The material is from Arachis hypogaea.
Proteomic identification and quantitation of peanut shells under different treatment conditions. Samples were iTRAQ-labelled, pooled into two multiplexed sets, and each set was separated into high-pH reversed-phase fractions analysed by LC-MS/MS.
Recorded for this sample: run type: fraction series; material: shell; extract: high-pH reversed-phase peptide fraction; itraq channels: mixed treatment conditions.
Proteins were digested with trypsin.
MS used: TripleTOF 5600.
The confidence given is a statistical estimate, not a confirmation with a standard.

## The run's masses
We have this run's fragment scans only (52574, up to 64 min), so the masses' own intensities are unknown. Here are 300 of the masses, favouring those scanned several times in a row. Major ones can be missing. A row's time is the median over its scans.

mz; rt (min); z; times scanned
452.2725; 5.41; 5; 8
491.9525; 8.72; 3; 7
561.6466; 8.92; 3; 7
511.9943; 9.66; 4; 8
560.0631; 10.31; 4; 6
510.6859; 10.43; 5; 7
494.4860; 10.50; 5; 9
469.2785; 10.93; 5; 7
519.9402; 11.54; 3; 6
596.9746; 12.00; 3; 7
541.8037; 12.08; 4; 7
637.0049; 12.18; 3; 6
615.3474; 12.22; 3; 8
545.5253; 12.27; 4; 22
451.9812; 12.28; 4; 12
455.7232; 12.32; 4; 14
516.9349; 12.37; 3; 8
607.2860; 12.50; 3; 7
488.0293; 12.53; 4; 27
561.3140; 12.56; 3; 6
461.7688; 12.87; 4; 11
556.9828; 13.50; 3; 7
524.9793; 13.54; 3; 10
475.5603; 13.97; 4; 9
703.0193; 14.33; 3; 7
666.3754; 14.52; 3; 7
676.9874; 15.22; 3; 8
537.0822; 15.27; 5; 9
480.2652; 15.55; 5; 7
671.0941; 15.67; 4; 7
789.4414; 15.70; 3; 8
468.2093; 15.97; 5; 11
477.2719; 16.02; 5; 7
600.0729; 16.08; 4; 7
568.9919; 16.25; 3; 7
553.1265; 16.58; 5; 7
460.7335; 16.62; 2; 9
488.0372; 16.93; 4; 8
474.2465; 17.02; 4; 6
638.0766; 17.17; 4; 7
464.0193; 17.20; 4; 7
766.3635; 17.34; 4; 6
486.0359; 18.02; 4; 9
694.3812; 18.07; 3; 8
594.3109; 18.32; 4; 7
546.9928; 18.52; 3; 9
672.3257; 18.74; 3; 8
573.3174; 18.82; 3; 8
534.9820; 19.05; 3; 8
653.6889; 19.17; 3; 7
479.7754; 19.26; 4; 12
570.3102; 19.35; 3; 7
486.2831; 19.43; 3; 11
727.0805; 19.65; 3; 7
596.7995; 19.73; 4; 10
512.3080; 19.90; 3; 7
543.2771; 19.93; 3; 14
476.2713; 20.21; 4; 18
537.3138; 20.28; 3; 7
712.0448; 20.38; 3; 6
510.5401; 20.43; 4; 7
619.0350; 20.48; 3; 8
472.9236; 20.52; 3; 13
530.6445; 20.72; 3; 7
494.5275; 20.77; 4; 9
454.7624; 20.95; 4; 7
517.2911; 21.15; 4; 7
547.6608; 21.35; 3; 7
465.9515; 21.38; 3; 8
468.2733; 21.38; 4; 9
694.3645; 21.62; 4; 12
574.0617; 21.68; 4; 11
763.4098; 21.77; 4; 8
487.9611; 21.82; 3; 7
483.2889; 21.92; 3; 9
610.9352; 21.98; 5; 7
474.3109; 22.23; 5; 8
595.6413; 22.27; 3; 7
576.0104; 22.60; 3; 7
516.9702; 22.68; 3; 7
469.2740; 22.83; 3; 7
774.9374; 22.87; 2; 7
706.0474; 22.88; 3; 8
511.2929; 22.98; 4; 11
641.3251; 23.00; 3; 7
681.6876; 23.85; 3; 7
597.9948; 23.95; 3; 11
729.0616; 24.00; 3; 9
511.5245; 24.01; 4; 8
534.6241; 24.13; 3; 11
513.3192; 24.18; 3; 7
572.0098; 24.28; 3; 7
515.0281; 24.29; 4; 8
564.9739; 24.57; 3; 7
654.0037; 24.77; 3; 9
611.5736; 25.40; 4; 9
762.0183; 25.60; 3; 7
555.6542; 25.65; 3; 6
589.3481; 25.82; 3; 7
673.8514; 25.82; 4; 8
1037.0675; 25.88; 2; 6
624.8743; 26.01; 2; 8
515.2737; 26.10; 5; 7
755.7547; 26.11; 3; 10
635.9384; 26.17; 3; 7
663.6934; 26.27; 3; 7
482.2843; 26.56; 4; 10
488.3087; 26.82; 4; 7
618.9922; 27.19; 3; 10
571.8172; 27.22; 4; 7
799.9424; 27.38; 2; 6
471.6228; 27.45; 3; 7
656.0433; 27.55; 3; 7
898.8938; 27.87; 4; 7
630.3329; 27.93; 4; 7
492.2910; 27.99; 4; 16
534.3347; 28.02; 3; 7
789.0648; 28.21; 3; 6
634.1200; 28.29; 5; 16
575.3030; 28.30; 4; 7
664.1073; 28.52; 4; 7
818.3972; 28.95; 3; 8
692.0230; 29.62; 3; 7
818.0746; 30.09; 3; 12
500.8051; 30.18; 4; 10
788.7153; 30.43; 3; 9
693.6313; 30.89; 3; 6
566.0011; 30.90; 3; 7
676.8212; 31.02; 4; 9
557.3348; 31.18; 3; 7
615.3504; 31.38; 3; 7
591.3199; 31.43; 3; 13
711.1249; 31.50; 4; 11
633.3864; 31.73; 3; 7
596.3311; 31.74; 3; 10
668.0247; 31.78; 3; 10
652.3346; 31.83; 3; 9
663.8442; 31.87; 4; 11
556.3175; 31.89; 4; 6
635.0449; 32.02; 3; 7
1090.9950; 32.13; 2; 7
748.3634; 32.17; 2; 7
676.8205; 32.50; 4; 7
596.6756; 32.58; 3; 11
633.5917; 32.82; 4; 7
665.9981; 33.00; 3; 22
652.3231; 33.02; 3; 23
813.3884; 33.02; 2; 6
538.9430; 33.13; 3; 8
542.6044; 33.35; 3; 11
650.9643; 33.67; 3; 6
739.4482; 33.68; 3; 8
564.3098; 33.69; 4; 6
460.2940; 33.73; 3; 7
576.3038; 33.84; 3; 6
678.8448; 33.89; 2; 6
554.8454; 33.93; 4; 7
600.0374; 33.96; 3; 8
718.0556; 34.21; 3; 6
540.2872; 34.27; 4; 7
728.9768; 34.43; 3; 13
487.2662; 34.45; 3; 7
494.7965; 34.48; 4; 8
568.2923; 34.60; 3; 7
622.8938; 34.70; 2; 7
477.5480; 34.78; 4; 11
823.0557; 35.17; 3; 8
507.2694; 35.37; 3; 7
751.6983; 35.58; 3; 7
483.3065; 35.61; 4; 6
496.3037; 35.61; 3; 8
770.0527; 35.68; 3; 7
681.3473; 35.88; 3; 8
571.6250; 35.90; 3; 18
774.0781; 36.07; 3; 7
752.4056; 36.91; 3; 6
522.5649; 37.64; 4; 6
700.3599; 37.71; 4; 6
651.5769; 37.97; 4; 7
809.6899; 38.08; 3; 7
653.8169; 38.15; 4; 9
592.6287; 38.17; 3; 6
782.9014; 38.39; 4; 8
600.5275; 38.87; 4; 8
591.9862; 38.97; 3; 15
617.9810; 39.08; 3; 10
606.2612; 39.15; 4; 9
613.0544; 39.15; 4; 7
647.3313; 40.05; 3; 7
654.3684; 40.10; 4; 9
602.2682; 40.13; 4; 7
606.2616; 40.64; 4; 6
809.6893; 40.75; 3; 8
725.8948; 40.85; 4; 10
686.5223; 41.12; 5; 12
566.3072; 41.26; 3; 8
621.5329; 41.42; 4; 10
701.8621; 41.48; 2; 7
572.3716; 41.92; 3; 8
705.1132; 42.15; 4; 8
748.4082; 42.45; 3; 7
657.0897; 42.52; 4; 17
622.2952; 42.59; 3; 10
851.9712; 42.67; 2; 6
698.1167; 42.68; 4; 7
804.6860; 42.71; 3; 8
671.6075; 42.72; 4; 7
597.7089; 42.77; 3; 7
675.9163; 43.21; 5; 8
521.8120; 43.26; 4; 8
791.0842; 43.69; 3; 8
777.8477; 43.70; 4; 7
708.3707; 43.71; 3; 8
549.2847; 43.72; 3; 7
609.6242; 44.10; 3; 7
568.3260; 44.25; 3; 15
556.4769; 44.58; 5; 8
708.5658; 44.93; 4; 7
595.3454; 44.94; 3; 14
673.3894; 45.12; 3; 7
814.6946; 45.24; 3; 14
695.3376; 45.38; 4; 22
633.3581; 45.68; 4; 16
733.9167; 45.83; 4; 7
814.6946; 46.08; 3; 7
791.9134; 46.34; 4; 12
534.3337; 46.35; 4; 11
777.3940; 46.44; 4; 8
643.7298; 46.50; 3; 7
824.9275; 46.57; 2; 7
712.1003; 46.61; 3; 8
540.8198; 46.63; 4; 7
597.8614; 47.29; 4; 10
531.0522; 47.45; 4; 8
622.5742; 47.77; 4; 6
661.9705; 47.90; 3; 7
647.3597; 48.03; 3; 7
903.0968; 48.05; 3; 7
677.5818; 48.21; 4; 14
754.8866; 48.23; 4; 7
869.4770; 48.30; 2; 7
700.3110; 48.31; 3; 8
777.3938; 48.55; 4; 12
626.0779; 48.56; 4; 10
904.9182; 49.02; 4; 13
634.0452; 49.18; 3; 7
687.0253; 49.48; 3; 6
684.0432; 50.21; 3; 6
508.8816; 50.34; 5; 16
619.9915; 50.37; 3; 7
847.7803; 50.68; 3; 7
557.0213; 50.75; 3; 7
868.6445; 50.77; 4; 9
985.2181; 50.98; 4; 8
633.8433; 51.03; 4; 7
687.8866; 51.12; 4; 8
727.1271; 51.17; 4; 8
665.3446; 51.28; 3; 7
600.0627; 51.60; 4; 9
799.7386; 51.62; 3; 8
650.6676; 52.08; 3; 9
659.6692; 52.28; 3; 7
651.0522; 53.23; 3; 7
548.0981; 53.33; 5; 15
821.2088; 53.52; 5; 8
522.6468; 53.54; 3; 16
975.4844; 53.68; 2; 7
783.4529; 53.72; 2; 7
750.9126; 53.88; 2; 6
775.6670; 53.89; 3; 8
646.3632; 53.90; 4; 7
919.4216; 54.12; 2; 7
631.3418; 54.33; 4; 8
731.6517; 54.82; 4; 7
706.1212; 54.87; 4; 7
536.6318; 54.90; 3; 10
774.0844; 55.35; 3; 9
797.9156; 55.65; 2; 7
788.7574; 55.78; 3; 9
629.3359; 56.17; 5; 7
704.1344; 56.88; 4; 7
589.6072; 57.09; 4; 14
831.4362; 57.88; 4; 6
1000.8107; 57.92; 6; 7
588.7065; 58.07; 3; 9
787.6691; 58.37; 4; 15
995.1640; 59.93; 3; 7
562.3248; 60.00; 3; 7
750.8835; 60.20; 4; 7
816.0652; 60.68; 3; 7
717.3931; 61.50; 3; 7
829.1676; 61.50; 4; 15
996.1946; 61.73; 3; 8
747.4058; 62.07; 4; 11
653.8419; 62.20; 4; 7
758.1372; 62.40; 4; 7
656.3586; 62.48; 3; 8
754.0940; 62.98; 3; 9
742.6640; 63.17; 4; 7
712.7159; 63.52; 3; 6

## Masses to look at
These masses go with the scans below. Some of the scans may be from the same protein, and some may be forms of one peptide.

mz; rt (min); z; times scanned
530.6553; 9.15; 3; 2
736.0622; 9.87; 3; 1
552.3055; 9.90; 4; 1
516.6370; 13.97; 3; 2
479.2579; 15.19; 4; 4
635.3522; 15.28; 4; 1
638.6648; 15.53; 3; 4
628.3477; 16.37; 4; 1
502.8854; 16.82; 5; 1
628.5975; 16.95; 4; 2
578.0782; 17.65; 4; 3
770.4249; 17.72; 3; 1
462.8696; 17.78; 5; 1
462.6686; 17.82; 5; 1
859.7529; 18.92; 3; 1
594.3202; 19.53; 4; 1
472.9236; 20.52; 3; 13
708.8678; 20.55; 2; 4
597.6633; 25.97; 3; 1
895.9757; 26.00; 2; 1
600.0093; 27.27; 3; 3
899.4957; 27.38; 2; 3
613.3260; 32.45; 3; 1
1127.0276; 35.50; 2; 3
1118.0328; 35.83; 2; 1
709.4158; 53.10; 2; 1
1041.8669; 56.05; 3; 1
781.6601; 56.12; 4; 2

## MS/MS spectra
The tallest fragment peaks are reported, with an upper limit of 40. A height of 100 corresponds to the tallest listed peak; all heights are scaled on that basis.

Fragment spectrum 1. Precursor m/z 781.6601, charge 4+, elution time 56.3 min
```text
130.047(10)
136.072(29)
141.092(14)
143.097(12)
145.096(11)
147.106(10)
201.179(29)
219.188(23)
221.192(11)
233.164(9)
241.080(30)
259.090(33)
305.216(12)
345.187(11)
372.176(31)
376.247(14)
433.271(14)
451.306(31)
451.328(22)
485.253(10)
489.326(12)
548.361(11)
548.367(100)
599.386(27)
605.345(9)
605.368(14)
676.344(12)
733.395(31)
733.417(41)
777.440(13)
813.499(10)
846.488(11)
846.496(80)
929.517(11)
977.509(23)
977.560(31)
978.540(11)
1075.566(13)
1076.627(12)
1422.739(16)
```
Potential peptides:
1. (itraq8)-QTAQLMYQTALFESGFLLNDPK(itraq8) 0.90
Peak annotations:
548.367,y2
846.496,b5
733.417,b4
1422.739,b10-H2O
433.271,b1
777.440,y4
605.345,b3

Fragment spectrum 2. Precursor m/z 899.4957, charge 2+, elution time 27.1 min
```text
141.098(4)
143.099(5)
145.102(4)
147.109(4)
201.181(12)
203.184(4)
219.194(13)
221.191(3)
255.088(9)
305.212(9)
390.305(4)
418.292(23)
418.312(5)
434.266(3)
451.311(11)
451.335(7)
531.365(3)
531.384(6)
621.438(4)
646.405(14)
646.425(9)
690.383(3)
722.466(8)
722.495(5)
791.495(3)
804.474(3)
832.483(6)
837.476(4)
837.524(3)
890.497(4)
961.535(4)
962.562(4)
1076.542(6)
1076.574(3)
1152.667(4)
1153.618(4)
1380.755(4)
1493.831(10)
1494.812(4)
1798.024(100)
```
Potential peptides:
1. (itraq8)-IIDWEN(deam)TAVK(itraq8) 0.95
Peak annotations:
418.292,b1
646.405,b3
451.311,y1
305.212,tag ion
722.466,y4
832.483,b4
1076.542,b6
531.384,b2
1380.755,y9
390.305,a1
961.535,b5
890.497,precursor-H2O++

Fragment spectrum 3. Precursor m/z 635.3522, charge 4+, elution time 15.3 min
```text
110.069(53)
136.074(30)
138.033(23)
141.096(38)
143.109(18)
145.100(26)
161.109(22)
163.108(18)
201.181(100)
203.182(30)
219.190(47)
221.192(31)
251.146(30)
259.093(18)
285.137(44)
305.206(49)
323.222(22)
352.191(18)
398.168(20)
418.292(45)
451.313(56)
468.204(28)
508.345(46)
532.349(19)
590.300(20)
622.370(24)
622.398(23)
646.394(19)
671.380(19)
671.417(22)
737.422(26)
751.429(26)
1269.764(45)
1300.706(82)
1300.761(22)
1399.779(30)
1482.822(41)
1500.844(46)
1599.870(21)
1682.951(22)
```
Potential peptides:
1. (itraq8)-ISEIRPGQDVTVTTDNGK(itraq8) 0.99
Peak annotations:
1300.706,b9
451.313,y1
508.345,y2
1500.844,b11
418.292,b1
1482.822,b11-H2O
1399.779,b10
737.422,y4
622.370,y3
1682.951,b13-H2O
1599.870,b12

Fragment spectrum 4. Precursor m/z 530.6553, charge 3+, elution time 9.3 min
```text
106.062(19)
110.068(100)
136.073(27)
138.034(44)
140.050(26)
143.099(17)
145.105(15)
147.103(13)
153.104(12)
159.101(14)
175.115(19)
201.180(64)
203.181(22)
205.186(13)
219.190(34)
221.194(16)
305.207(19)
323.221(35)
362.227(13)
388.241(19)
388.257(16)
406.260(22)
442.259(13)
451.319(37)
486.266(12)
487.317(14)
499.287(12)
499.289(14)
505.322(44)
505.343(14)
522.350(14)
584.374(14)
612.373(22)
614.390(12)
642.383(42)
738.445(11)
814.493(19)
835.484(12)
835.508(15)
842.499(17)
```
Potential peptides:
1. (itraq8)-TVHIPTGEK(itraq8) 0.99
Peak annotations:
505.322,b2
642.383,b3
451.319,y1
406.260,b1
487.317,b2-H2O
835.484,y5
614.390,a3
738.445,y4

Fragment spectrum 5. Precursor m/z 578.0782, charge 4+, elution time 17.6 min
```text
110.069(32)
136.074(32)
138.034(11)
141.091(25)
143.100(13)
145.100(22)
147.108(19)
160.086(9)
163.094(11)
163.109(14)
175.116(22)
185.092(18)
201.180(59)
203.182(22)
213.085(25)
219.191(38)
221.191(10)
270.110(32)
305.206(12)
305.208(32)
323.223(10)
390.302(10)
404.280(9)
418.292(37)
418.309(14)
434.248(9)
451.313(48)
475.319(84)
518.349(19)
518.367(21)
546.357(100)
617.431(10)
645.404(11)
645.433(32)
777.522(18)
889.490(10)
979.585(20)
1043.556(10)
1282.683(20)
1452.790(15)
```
Potential peptides:
1. (itraq8)-IGAVPN(deam)GLSTDSDVAK(itraq8)R 0.55
2. (itraq8)-IGAVPNGLSTDSDVAK(itraq8)R picked at isotope +1 0.45
Peak annotations under the best match:
546.357,b3
475.319,b2
418.292,b1
270.110,int. PN(deam)G
645.433,b4
175.116,y1
518.367,a3
979.585,y6
1282.683,y9
777.522,y4
1452.790,y11
617.431,a4
390.302,a1

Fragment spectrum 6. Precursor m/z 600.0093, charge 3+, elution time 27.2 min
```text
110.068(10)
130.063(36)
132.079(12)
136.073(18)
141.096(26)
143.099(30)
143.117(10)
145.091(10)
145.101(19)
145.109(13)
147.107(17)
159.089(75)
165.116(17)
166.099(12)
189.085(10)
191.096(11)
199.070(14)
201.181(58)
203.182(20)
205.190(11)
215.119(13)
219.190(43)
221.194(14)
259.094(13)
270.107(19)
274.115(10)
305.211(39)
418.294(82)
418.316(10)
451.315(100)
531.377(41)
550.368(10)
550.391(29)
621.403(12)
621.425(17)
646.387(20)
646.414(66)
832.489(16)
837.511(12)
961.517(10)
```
Potential peptides:
1. (itraq8)-IIDWENTAVK(itraq8) picked at isotope +1 0.45
2. (itraq8)-IIDWEN(deam)TAVK(itraq8) 0.45
Peak annotations under the best match:
451.315,y1
418.294,b1
159.089,immonium W
646.414,b3
531.377,b2
305.211,tag ion
550.391,y2
621.425,y3
832.489,b4
961.517,b5

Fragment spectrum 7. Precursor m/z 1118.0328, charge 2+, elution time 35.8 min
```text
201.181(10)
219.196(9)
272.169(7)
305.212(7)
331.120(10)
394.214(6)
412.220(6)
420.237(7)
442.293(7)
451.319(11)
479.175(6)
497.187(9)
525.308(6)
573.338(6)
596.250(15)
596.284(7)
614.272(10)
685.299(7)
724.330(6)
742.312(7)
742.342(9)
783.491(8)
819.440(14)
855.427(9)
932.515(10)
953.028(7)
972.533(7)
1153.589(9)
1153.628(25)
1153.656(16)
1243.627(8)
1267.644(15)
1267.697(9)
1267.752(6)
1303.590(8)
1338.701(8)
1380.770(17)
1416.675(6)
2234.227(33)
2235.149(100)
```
Potential peptides:
1. (itraq8)-AD(-h2o)GAFAISEDTWNEPLGR 0.35
2. other 0.65
Peak annotations:
819.440,b6
932.515,b7
1303.590,y11
305.212,tag ion
1416.675,y12

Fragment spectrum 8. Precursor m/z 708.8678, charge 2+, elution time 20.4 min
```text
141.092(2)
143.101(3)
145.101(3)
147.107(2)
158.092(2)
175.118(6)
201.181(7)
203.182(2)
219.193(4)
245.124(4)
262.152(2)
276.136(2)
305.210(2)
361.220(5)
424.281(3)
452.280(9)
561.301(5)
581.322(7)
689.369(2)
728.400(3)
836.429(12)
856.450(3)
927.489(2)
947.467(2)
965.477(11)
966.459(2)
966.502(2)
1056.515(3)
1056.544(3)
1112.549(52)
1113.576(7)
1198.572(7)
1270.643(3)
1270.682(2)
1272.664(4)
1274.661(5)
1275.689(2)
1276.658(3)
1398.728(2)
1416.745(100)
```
Potential peptides:
1. (itraq8)-FEFQAEVSR 0.99
Peak annotations:
1416.745,precursor
836.429,y7
965.477,y8
452.280,b1
581.322,b2
175.118,y1
361.220,y3
561.301,y5
245.124,y2-NH3
856.450,b4
728.400,b3
1056.544,b6
424.281,a1
689.369,y6
262.152,y2
158.092,y1-NH3
927.489,b5
947.467,y8-H2O

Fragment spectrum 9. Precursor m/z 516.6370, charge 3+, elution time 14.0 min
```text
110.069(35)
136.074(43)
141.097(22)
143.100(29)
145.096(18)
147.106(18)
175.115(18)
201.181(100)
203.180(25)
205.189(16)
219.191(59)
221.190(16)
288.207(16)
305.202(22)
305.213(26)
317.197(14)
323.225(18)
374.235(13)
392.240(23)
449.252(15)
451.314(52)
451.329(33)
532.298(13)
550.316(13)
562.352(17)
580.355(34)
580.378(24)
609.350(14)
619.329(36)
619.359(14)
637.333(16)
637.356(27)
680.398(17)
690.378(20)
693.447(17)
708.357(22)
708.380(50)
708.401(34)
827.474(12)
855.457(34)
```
Potential peptides:
1. (itraq8)-SGTSAFLEK(itraq8) 0.99
Peak annotations:
451.314,y1
708.380,b5
619.329,b4-H2O
855.457,b6
580.355,y2
637.356,b4
305.213,tag ion
392.240,b1
690.378,b5-H2O
693.447,y3
562.352,y2-H2O
609.350,a4
532.298,b3-H2O
550.316,b3

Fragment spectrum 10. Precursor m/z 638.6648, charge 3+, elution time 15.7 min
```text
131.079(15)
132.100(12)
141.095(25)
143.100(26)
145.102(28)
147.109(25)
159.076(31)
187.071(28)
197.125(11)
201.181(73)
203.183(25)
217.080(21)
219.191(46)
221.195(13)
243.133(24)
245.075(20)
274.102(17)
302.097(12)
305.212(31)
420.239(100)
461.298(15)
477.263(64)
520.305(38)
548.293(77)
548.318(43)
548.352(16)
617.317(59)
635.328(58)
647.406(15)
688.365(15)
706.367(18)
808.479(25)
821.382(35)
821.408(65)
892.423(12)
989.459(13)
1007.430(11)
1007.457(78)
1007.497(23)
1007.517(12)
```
Potential peptides:
1. (itraq8)-DGASADADVK(itraq8)DEL 0.99
Peak annotations:
420.239,b1
1007.457,b8
548.293,b3
477.263,b2
617.317,b4-H2O
635.328,b4
520.305,a3
821.382,b6
305.212,tag ion
159.076,int. AS
187.071,int. AD
808.479,y4
243.133,y2-H2O
217.080,int. DE-CO
245.075,int. DE
706.367,b5
274.102,int. SAD
688.365,b5-H2O
989.459,b8-H2O
132.100,y1
892.423,b7
302.097,int. DAD

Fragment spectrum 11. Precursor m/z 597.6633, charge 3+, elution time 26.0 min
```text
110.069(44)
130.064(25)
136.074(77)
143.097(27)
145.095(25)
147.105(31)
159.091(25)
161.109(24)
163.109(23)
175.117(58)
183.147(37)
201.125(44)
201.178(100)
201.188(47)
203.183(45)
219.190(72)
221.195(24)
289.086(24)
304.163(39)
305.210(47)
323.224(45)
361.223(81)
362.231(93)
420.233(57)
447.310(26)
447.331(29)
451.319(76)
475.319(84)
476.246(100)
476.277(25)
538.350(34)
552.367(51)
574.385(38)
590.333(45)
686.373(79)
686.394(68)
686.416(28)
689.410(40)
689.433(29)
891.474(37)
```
Potential peptides:
1. (itraq8)-GLVDSDTLPLN(deam)VSR 0.98
Peak annotations:
476.246,y4
362.231,b1
475.319,b2
361.223,y3
686.373,y6
175.117,y1
305.210,tag ion
689.410,b4
574.385,b3
891.474,b6
447.331,a2

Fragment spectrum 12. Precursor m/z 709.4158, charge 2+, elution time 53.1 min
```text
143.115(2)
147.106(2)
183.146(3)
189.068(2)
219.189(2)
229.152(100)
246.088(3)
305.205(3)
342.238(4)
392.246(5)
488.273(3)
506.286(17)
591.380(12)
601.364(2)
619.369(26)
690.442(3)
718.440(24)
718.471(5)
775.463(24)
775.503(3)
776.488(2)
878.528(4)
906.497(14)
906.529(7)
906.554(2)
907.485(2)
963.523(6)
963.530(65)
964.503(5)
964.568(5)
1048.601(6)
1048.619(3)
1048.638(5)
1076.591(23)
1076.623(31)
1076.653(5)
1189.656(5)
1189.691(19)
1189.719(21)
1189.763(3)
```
Potential peptides:
1. (itraq8)-SNLVGMGIIPL 0.99
Peak annotations:
229.152,y2
1076.623,b8
619.369,b3
718.440,b4
775.463,b5
1189.691,b9
506.286,b2
906.497,b6
591.380,a3
963.523,b7
392.246,b1
342.238,y3
488.273,b2-H2O
246.088,int. GMG
690.442,a4
601.364,b3-H2O
189.068,int. GM

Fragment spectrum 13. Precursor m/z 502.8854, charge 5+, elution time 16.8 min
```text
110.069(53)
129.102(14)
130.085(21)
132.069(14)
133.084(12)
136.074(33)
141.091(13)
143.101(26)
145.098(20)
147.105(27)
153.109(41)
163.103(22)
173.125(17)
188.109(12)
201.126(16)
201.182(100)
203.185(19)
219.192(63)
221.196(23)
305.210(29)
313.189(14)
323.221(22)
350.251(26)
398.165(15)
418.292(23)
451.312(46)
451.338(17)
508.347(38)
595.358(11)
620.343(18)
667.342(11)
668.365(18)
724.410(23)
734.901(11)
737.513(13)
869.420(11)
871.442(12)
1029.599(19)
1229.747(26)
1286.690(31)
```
Potential peptides:
1. (itraq8)-ISDIRPGQDVTVTTNTGK(itraq8) 0.90
Peak annotations:
451.312,y1
1286.690,b9
305.210,tag ion
418.292,b1
620.343,b3
734.901,b11-H2O++

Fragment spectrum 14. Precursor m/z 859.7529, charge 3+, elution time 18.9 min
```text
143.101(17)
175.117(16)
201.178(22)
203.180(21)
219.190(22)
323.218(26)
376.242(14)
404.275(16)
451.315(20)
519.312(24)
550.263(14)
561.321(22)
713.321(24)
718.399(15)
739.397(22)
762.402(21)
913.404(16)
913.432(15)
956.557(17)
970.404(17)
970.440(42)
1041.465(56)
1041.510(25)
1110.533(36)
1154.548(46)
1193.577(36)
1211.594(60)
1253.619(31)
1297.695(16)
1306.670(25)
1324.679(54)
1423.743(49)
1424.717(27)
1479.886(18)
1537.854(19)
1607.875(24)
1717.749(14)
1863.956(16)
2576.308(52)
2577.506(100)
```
Potential peptides:
1. (itraq8)-YRN(deam)AGQDTIVLAGAEYGSGSSR 0.75
2. (itraq8)-YR(cit)NAGQDTIVLAGAEYGSGSSR 0.15
3. (itraq8)-YRNAGQ(deam)DTIVLAGAEYGSGSSR 0.05
Peak annotations under the best match:
1211.594,b8
1041.465,y11
1324.679,b9
1423.743,b10
1154.548,y12
970.440,y10
1193.577,b8-H2O
1110.533,b7
1253.619,y13
1306.670,b9-H2O
713.321,y7
1607.875,b12
739.397,b3
175.117,y1
913.404,y9
550.263,y6

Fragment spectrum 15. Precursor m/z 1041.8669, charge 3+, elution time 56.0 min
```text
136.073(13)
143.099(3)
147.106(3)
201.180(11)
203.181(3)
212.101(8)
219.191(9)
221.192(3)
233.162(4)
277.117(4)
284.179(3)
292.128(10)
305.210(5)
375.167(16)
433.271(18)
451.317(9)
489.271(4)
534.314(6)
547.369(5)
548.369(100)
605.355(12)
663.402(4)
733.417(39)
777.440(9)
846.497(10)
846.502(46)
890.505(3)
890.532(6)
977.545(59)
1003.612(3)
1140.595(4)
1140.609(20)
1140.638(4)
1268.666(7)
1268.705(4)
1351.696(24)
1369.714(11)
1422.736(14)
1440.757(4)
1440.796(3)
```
The same neutral mass as scan 1, at another charge and at about the same time. The peaks in common include that scan's b1, b3, b4, b5, y2 and y4.
Potential peptides:
1. (itraq8)-QTAQLMYQTALFESGFLLNDPK(itraq8) 0.99
Peak annotations:
548.369,y2
977.545,b6
733.417,b4
1351.696,b9-H2O
1140.609,b7
433.271,b1
1422.736,b10-H2O
136.073,immonium Y
605.355,b3
1369.714,b9
846.497,b5
292.128,int. YQ
451.317,y1
777.440,y4
1268.666,b8
890.532,y5
534.314,b2
277.117,int. FE
1440.757,b10
663.402,y3
1003.612,y6

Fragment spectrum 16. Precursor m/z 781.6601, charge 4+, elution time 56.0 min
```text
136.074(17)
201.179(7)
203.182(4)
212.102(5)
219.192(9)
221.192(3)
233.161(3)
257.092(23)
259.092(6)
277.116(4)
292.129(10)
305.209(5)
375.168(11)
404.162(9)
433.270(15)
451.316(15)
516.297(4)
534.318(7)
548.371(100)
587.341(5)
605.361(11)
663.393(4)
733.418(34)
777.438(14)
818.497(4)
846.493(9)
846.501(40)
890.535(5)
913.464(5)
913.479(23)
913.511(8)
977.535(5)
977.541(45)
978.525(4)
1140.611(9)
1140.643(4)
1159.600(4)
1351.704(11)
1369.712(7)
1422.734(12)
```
Same precursor as scan 1 and at about the same time. The peaks in common include scan 1's b1, b4, b5, y2 and y4.
Potential peptides:
1. (itraq8)-QTAQLMYQTALFESGFLLNDPK(itraq8) 0.99
Peak annotations:
548.371,y2
977.541,b6
846.501,b5
733.418,b4
136.074,immonium Y
433.270,b1
451.316,y1
777.438,y4
1422.734,b10-H2O
1351.704,b9-H2O
605.361,b3
292.129,int. YQ
1140.611,b7
534.318,b2
1369.712,b9
587.341,b3-H2O
890.535,y5
663.393,y3
277.116,int. FE

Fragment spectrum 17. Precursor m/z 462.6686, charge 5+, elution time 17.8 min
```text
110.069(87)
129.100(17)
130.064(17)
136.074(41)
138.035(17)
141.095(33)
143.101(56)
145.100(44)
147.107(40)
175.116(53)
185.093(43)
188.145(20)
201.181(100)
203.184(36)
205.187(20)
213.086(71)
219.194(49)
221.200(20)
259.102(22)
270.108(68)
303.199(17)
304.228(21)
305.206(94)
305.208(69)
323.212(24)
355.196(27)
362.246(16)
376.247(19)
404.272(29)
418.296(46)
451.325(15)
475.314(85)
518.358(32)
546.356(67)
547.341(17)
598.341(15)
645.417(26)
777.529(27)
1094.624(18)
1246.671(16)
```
Potential peptides:
1. (itraq8)-IGAVPNGLSTDSDVAK(itraq8)R picked at isotope +1 0.55
2. (itraq8)-IGAVPN(deam)GLSTDSDVAK(itraq8)R 0.40
Peak annotations under the best match:
475.314,b2
546.356,b3
175.116,y1
418.296,b1
518.358,a3
777.529,y4
645.417,b4
1094.624,y7
598.341,y8++

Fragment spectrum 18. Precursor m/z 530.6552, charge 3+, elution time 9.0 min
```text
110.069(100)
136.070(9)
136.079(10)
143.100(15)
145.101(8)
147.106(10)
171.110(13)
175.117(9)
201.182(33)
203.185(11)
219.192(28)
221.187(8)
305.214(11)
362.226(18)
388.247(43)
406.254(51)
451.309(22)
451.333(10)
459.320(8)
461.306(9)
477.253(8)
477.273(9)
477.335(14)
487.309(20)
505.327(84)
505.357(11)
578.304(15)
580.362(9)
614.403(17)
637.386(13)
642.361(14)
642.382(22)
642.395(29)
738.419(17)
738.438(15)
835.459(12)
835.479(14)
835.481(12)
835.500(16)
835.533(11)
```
The same precursor as scan 4 and at about the same time. Recurring here: scan 4's b1, b2, b3, y1, y4 and y5.
Potential peptides:
1. (itraq8)-TVHIPTGEK(itraq8) 0.99
Peak annotations:
110.069,immonium H
505.327,b2
406.254,b1
451.309,y1
642.382,b3
487.309,b2-H2O
614.403,a3
738.438,y4
477.335,a2
637.386,y3
835.481,y5
305.214,tag ion
580.362,y2

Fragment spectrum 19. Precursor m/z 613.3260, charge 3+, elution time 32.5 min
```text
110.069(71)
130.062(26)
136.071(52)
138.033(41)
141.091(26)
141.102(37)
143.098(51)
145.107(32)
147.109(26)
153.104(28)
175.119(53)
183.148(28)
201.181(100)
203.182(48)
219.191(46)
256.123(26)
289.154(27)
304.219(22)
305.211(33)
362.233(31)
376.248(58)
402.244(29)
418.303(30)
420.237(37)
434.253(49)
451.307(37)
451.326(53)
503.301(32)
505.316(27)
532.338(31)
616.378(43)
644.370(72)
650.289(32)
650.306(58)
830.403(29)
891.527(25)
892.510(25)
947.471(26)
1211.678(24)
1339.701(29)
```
Potential peptides:
1. (itraq8)-DDDPTVFQLTIGGR 0.99
Peak annotations:
175.119,y1
616.378,y6
420.237,b1
305.211,tag ion
650.289,b3
503.301,y5
402.244,y4
947.471,b6

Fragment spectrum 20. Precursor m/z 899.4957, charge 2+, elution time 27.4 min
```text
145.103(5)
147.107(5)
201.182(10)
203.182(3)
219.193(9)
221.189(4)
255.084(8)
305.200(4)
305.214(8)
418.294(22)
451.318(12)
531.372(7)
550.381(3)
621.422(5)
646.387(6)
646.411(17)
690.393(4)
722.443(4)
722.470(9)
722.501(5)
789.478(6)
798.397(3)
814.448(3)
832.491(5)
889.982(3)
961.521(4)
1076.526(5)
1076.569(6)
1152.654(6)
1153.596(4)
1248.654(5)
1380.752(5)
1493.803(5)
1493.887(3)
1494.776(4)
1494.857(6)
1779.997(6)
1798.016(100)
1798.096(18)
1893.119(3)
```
The same precursor as scan 2 and at about the same time. The peaks in common include that scan's b1, b2, b3, b4, b5, y1, y4 and y9.
Potential peptides:
1. (itraq8)-IIDWEN(deam)TAVK(itraq8) 0.98
Peak annotations:
1798.016,precursor
418.294,b1
646.411,b3
451.318,y1
722.470,y4
305.214,tag ion
531.372,b2
1076.569,b6
1380.752,y9
621.422,y3
1248.654,b8
832.491,b4
961.521,b5
550.381,y2

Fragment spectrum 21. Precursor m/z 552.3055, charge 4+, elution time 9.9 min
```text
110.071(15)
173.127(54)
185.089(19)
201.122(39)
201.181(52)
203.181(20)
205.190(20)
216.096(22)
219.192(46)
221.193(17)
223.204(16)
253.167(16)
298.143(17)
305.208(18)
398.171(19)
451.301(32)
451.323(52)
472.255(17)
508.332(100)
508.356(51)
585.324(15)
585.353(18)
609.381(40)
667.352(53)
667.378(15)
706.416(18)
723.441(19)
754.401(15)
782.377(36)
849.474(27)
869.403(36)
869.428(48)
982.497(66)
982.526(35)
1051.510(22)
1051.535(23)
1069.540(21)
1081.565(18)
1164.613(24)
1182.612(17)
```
Potential peptides:
1. ISDIRPGQDVTVTTNTGK(itraq8) 0.99
Peak annotations:
508.332,y2
982.497,b9
173.127,a2
451.323,y1
869.428,b17-H2O++
609.381,y3
201.122,b2
849.474,b8-H2O
1164.613,b11-H2O
216.096,int. TN
723.441,y4
398.171,int. PGQD
1081.565,b10
706.416,y4-NH3
298.143,b3-H2O
472.255,int. SDIR
1182.612,b11
585.324,b5
754.401,y12-NH3++

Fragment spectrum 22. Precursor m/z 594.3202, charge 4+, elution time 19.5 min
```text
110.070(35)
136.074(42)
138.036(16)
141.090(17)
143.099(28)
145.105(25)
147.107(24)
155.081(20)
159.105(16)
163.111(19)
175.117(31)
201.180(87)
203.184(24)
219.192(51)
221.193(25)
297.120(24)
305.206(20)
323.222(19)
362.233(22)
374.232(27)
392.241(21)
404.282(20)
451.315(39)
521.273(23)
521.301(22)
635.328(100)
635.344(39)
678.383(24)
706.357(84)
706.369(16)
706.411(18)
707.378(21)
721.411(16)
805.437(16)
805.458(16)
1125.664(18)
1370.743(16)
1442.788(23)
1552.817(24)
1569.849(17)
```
Potential peptides:
1. (itraq8)-SENAVQANMELEFK(itraq8)R 0.99
Peak annotations:
635.328,b3
175.117,y1
1552.817,y10-NH3
392.241,b1
1125.664,y6
1569.849,y10
1370.743,y8
706.369,b4
805.437,b5

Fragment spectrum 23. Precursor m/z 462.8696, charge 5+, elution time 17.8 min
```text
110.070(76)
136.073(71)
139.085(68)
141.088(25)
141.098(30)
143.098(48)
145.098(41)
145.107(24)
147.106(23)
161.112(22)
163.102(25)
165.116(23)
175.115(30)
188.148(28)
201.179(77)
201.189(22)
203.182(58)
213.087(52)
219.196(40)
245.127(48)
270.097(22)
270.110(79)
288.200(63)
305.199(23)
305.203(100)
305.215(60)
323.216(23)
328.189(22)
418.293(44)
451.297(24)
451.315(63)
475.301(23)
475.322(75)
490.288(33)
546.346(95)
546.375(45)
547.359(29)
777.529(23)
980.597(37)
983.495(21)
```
Potential peptides:
1. (itraq8)-IGAVPNGLSTDSDVAK(itraq8)R picked at isotope +2 0.30
2. (itraq8)-IGAVPN(deam)GLSTDSDVAK(itraq8)R picked at isotope +1 0.25
3. other 0.45
Peak annotations under the best match:
546.346,b3
475.322,b2
418.293,b1
490.288,y6++
175.115,y1
777.529,y4

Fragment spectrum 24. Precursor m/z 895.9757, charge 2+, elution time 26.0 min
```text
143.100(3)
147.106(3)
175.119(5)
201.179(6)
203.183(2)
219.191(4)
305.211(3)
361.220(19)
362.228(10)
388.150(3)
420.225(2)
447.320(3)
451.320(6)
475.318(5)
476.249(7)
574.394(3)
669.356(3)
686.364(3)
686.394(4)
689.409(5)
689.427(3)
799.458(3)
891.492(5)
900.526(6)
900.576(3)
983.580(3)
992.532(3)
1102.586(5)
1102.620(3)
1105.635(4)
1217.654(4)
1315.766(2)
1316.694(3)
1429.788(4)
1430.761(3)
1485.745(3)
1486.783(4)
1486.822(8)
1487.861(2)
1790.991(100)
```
Same neutral mass as scan 11, at another charge and at about the same time. The peaks in common include that scan's b1, b2, b3, b4, b6, y1, y3 and y4.
Potential peptides:
1. (itraq8)-GLVDSDTLPLN(deam)VSR 0.99
Peak annotations:
1790.991,precursor
361.220,y3
362.228,b1
476.249,y4
900.526,y8
475.318,b2
1102.586,y10
175.119,y1
891.492,b6
689.409,b4
686.394,y6
1429.788,y13
1316.694,y12
447.320,a2
1430.761,b11
992.532,b7
669.356,y6-NH3
574.394,b3
799.458,y7
1315.766,b10

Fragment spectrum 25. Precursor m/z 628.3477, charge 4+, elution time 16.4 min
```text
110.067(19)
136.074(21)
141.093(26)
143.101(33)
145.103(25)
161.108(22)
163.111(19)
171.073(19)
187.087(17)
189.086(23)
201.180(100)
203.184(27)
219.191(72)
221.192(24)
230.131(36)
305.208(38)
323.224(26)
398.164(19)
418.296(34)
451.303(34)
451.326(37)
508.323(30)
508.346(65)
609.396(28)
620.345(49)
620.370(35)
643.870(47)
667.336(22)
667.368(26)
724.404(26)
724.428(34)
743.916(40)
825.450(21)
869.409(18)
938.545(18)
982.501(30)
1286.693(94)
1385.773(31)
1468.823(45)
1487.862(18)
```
The same neutral mass as scan 13, in a different charge state and at about the same time. Recurring here: that scan's b1, b3 and b9.
Potential peptides:
1. (itraq8)-ISDIRPGQDVTVTTNTGK(itraq8) 0.90
Peak annotations:
1286.693,b9
508.346,y2
620.345,b3
1468.823,b11-H2O
743.916,b11++
451.326,y1
418.296,b1
1385.773,b10
609.396,y3

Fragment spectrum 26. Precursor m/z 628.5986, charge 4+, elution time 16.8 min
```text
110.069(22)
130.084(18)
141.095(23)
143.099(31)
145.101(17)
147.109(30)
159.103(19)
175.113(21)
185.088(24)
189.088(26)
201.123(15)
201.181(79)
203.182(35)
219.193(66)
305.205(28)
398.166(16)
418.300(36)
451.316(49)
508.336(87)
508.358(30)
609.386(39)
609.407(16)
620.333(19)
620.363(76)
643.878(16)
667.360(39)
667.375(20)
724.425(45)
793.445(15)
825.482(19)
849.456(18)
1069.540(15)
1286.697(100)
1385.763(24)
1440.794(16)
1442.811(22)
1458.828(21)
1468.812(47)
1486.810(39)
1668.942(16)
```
Relative to scan 13, the neutral mass is about 0.97 Da heavier. Shared peaks include scan 13's b1, b9 and y1.
Potential peptides:
1. (itraq8)-ISDIRPGQDVTVTTN(deam)TGK(itraq8) 0.65
2. (itraq8)-ISDIRPGQDVTVTTNTGK(itraq8) picked at isotope +1 0.30
Peak annotations under the best match:
1286.697,b9
508.336,y2
451.316,y1
1468.812,b11-H2O
609.386,y3
1486.810,b11
418.300,b1
1385.763,b10
1458.828,a11
398.166,int. PGQD
201.123,int. VT
793.445,b12++

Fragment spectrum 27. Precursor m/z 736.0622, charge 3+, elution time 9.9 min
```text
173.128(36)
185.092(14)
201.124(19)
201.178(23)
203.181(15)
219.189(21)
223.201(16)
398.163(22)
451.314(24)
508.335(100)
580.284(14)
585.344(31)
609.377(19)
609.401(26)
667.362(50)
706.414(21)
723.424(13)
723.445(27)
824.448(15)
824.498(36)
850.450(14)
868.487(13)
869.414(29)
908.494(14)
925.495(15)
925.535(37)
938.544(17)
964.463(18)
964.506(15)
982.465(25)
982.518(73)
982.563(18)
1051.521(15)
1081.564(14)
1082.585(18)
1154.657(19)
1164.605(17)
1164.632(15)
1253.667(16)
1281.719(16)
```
The same neutral mass as scan 21, at another charge and at about the same time. Shared peaks include that scan's b2, b10, y1, y2, y3 and y4.
Potential peptides:
1. ISDIRPGQDVTVTTNTGK(itraq8) 0.90
Peak annotations:
508.335,y2
925.535,y6
173.128,a2
585.344,b5
451.314,y1
398.163,int. PGQD
706.414,y4-NH3
201.124,b2
609.377,y3
1164.605,b11-H2O
908.494,y6-NH3
850.450,b8-NH3
1081.564,b10
723.424,y4

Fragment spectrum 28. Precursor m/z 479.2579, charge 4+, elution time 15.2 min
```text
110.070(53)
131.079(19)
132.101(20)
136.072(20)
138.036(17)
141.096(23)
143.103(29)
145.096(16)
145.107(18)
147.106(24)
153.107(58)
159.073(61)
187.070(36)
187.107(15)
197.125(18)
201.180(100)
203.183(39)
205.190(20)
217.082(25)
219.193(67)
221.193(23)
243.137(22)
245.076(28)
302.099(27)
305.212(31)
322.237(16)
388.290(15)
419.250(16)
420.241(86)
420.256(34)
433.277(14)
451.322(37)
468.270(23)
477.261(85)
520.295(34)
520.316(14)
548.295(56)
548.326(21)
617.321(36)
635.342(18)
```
Same neutral mass as scan 10, at another charge and at about the same time. Recurring here: scan 10's b1, b2, b3, b4 and y1.
Potential peptides:
1. (itraq8)-DGASADADVK(itraq8)DEL 0.90
Peak annotations:
420.241,b1
477.261,b2
548.295,b3
617.321,b4-H2O
520.295,a3
305.212,tag ion
302.099,int. DAD
243.137,y2-H2O
132.101,y1
635.342,b4

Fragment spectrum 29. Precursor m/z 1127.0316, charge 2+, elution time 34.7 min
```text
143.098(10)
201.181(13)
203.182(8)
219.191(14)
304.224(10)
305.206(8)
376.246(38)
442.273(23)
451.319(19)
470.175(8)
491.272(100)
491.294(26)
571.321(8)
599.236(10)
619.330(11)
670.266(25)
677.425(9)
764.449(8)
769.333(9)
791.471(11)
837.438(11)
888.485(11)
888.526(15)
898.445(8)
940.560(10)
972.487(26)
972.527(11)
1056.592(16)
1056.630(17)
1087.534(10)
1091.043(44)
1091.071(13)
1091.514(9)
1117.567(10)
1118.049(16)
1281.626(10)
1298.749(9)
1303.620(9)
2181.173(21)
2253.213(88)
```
Potential peptides:
1. (itraq8)-ADGAFAISEDTWNEPLGR 0.90
Peak annotations:
491.272,b2
376.246,b1
972.487,y8
442.273,y4
1118.049,precursor-H2O++
837.438,b6
619.330,b4
1281.626,b10
1087.534,y9
571.321,y5

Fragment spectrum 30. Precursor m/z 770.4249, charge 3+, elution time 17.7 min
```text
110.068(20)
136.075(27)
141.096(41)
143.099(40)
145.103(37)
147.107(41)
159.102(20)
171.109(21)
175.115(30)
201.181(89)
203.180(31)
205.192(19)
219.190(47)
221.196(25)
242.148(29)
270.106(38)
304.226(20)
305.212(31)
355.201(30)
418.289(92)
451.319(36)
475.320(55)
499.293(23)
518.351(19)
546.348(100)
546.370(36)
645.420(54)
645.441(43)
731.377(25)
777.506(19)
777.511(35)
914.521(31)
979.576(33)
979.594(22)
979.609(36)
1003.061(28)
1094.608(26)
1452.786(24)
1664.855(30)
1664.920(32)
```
Potential peptides:
1. (itraq8)-IGAVPN(deam)GLSTDSDVAK(itraq8)R 0.95
Peak annotations:
546.348,b3
418.289,b1
475.320,b2
645.420,b4
270.106,int. PN(deam)G
777.511,y4
979.576,y6
305.212,tag ion
914.521,b7
175.115,y1
1664.855,y13
1094.608,y7
1452.786,y11
518.351,a3

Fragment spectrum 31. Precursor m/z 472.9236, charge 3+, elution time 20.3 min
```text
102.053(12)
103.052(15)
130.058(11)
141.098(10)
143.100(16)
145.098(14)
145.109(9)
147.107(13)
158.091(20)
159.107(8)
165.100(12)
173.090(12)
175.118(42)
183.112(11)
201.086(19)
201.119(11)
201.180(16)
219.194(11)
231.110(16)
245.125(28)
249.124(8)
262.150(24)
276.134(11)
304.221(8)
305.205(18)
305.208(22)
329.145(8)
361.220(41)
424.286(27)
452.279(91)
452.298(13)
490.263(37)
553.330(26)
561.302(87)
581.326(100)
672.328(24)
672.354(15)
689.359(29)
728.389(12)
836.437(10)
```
The same neutral mass as scan 8, at another charge and at about the same time. The peaks in common include scan 8's b2, b3, y1, y2, y3, y5, y6 and y7.
Potential peptides:
1. (itraq8)-FEFQAEVSR 0.99
Peak annotations:
581.326,b2
452.279,b1
561.302,y5
175.118,y1
361.220,y3
490.263,y4
689.359,y6
245.125,y2-NH3
424.286,a1
553.330,a2
672.328,y6-NH3
262.150,y2
158.091,y1-NH3
201.086,int. AE
728.389,b3
276.134,int. FQ
836.437,y7
329.145,int. QAE

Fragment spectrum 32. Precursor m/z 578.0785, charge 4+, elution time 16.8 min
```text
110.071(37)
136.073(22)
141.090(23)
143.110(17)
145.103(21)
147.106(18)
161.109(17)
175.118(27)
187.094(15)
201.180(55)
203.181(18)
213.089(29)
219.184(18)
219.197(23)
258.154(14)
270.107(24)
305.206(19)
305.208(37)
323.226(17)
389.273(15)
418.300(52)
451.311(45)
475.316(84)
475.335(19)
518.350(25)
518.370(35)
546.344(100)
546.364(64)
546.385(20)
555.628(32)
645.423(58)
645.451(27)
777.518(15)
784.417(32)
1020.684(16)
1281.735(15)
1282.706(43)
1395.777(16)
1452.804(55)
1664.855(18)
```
The same neutral mass as scan 30, at another charge. The peaks in common include that scan's b1, b2, b4, y1, y4, y11 and y13.
Potential peptides:
1. (itraq8)-IGAVPN(deam)GLSTDSDVAK(itraq8)R 0.80
2. (itraq8)-IGAVPNGLSTDSDVAK(itraq8)R picked at isotope +1 0.10
Peak annotations under the best match:
475.316,b2
546.364,b3
645.423,b4
1452.804,y11
418.300,b1
1282.706,y9
518.370,a3
784.417,y12++
555.628,y13+++
213.089,int. PN(deam)
175.118,y1
270.107,int. PN(deam)G
1664.855,y13
1395.777,y10
777.518,y4
389.273,y4++

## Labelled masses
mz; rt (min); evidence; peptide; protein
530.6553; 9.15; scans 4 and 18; (itraq8)-TVHIPTGEK(itraq8); aconitate hydratase (A0A445BWT0)
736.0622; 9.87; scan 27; ISDIRPGQDVTVTTNTGK(itraq8); aconitate hydratase (A0A445BWT0)
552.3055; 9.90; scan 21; ISDIRPGQDVTVTTNTGK(itraq8); aconitate hydratase (A0A445BWT0)
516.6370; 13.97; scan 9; (itraq8)-SGTSAFLEK(itraq8); Endoplasmin homolog (A0A445CCH7)
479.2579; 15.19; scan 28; (itraq8)-DGASADADVK(itraq8)DEL; Endoplasmin homolog (A0A445CCH7)
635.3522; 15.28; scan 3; (itraq8)-ISEIRPGQDVTVTTDNGK(itraq8); a variant or close relative of aconitate hydratase (A0A445BWT0)
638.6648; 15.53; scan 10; (itraq8)-DGASADADVK(itraq8)DEL; Endoplasmin homolog (A0A445CCH7)
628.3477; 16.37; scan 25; (itraq8)-ISDIRPGQDVTVTTNTGK(itraq8); aconitate hydratase (A0A445BWT0)
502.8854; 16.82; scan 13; (itraq8)-ISDIRPGQDVTVTTNTGK(itraq8); aconitate hydratase (A0A445BWT0)
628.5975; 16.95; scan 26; (itraq8)-ISDIRPGQDVTVTTN(deam)TGK(itraq8) (uncertain); aconitate hydratase (A0A445BWT0)
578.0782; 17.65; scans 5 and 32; (itraq8)-IGAVPN(deam)GLSTDSDVAK(itraq8)R (uncertain); Endoplasmin homolog (A0A445CCH7)
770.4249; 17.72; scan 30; (itraq8)-IGAVPN(deam)GLSTDSDVAK(itraq8)R; Endoplasmin homolog (A0A445CCH7)
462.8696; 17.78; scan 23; (itraq8)-IGAVPNGLSTDSDVAK(itraq8)R picked at isotope +2 (only a guess); Endoplasmin homolog (A0A445CCH7), if the peptide is right
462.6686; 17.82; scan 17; (itraq8)-IGAVPNGLSTDSDVAK(itraq8)R picked at isotope +1 (uncertain); Endoplasmin homolog (A0A445CCH7)
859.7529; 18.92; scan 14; (itraq8)-YRN(deam)AGQDTIVLAGAEYGSGSSR (site uncertain); a variant or close relative of aconitate hydratase (A0A445BWT0)
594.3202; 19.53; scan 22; (itraq8)-SENAVQANMELEFK(itraq8)R; aconitate hydratase (A0A445BWT0)
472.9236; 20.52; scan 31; (itraq8)-FEFQAEVSR; Endoplasmin homolog (A0A445CCH7)
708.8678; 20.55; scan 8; (itraq8)-FEFQAEVSR; Endoplasmin homolog (A0A445CCH7)
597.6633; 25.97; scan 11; (itraq8)-GLVDSDTLPLN(deam)VSR; Endoplasmin homolog (A0A445CCH7)
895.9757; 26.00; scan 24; (itraq8)-GLVDSDTLPLN(deam)VSR; Endoplasmin homolog (A0A445CCH7)
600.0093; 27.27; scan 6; (itraq8)-IIDWENTAVK(itraq8) picked at isotope +1 (uncertain); aconitate hydratase (A0A445BWT0)
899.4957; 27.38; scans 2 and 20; (itraq8)-IIDWEN(deam)TAVK(itraq8); aconitate hydratase (A0A445BWT0)
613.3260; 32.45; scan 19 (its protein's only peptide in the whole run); (itraq8)-DDDPTVFQLTIGGR; Uncharacterized protein (A0A445CE79) (rests on one peptide)
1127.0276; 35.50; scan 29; (itraq8)-ADGAFAISEDTWNEPLGR; Endoplasmin homolog (A0A445CCH7)
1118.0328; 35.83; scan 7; (itraq8)-AD(-h2o)GAFAISEDTWNEPLGR (only a guess); Endoplasmin homolog (A0A445CCH7), if the peptide is right
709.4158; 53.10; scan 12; (itraq8)-SNLVGMGIIPL; aconitate hydratase (A0A445BWT0)
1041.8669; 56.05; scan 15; (itraq8)-QTAQLMYQTALFESGFLLNDPK(itraq8); Endoplasmin homolog (A0A445CCH7)
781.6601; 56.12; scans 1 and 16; (itraq8)-QTAQLMYQTALFESGFLLNDPK(itraq8); Endoplasmin homolog (A0A445CCH7)

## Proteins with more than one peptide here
- Scans 1, 5, 8, 9, 10, 11, 15, 16, 17, 24, 28, 29, 30, 31 and 32: 7 peptides of Endoplasmin homolog (Ahy_A07g034704, A0A445CCH7). These scans cover residues 47-63, 80-88, 175-183, 228-245, 441-454, 733-754 and 793-805 of its 805 residues. Scans 7 and 23 may belong here too.
- Scans 2, 3, 4, 6, 12, 13, 14, 18, 20, 21, 22, 25, 26 and 27: 7 peptides of aconitate hydratase (Ahy_A08g039624, A0A445BWT0) or of its close relatives.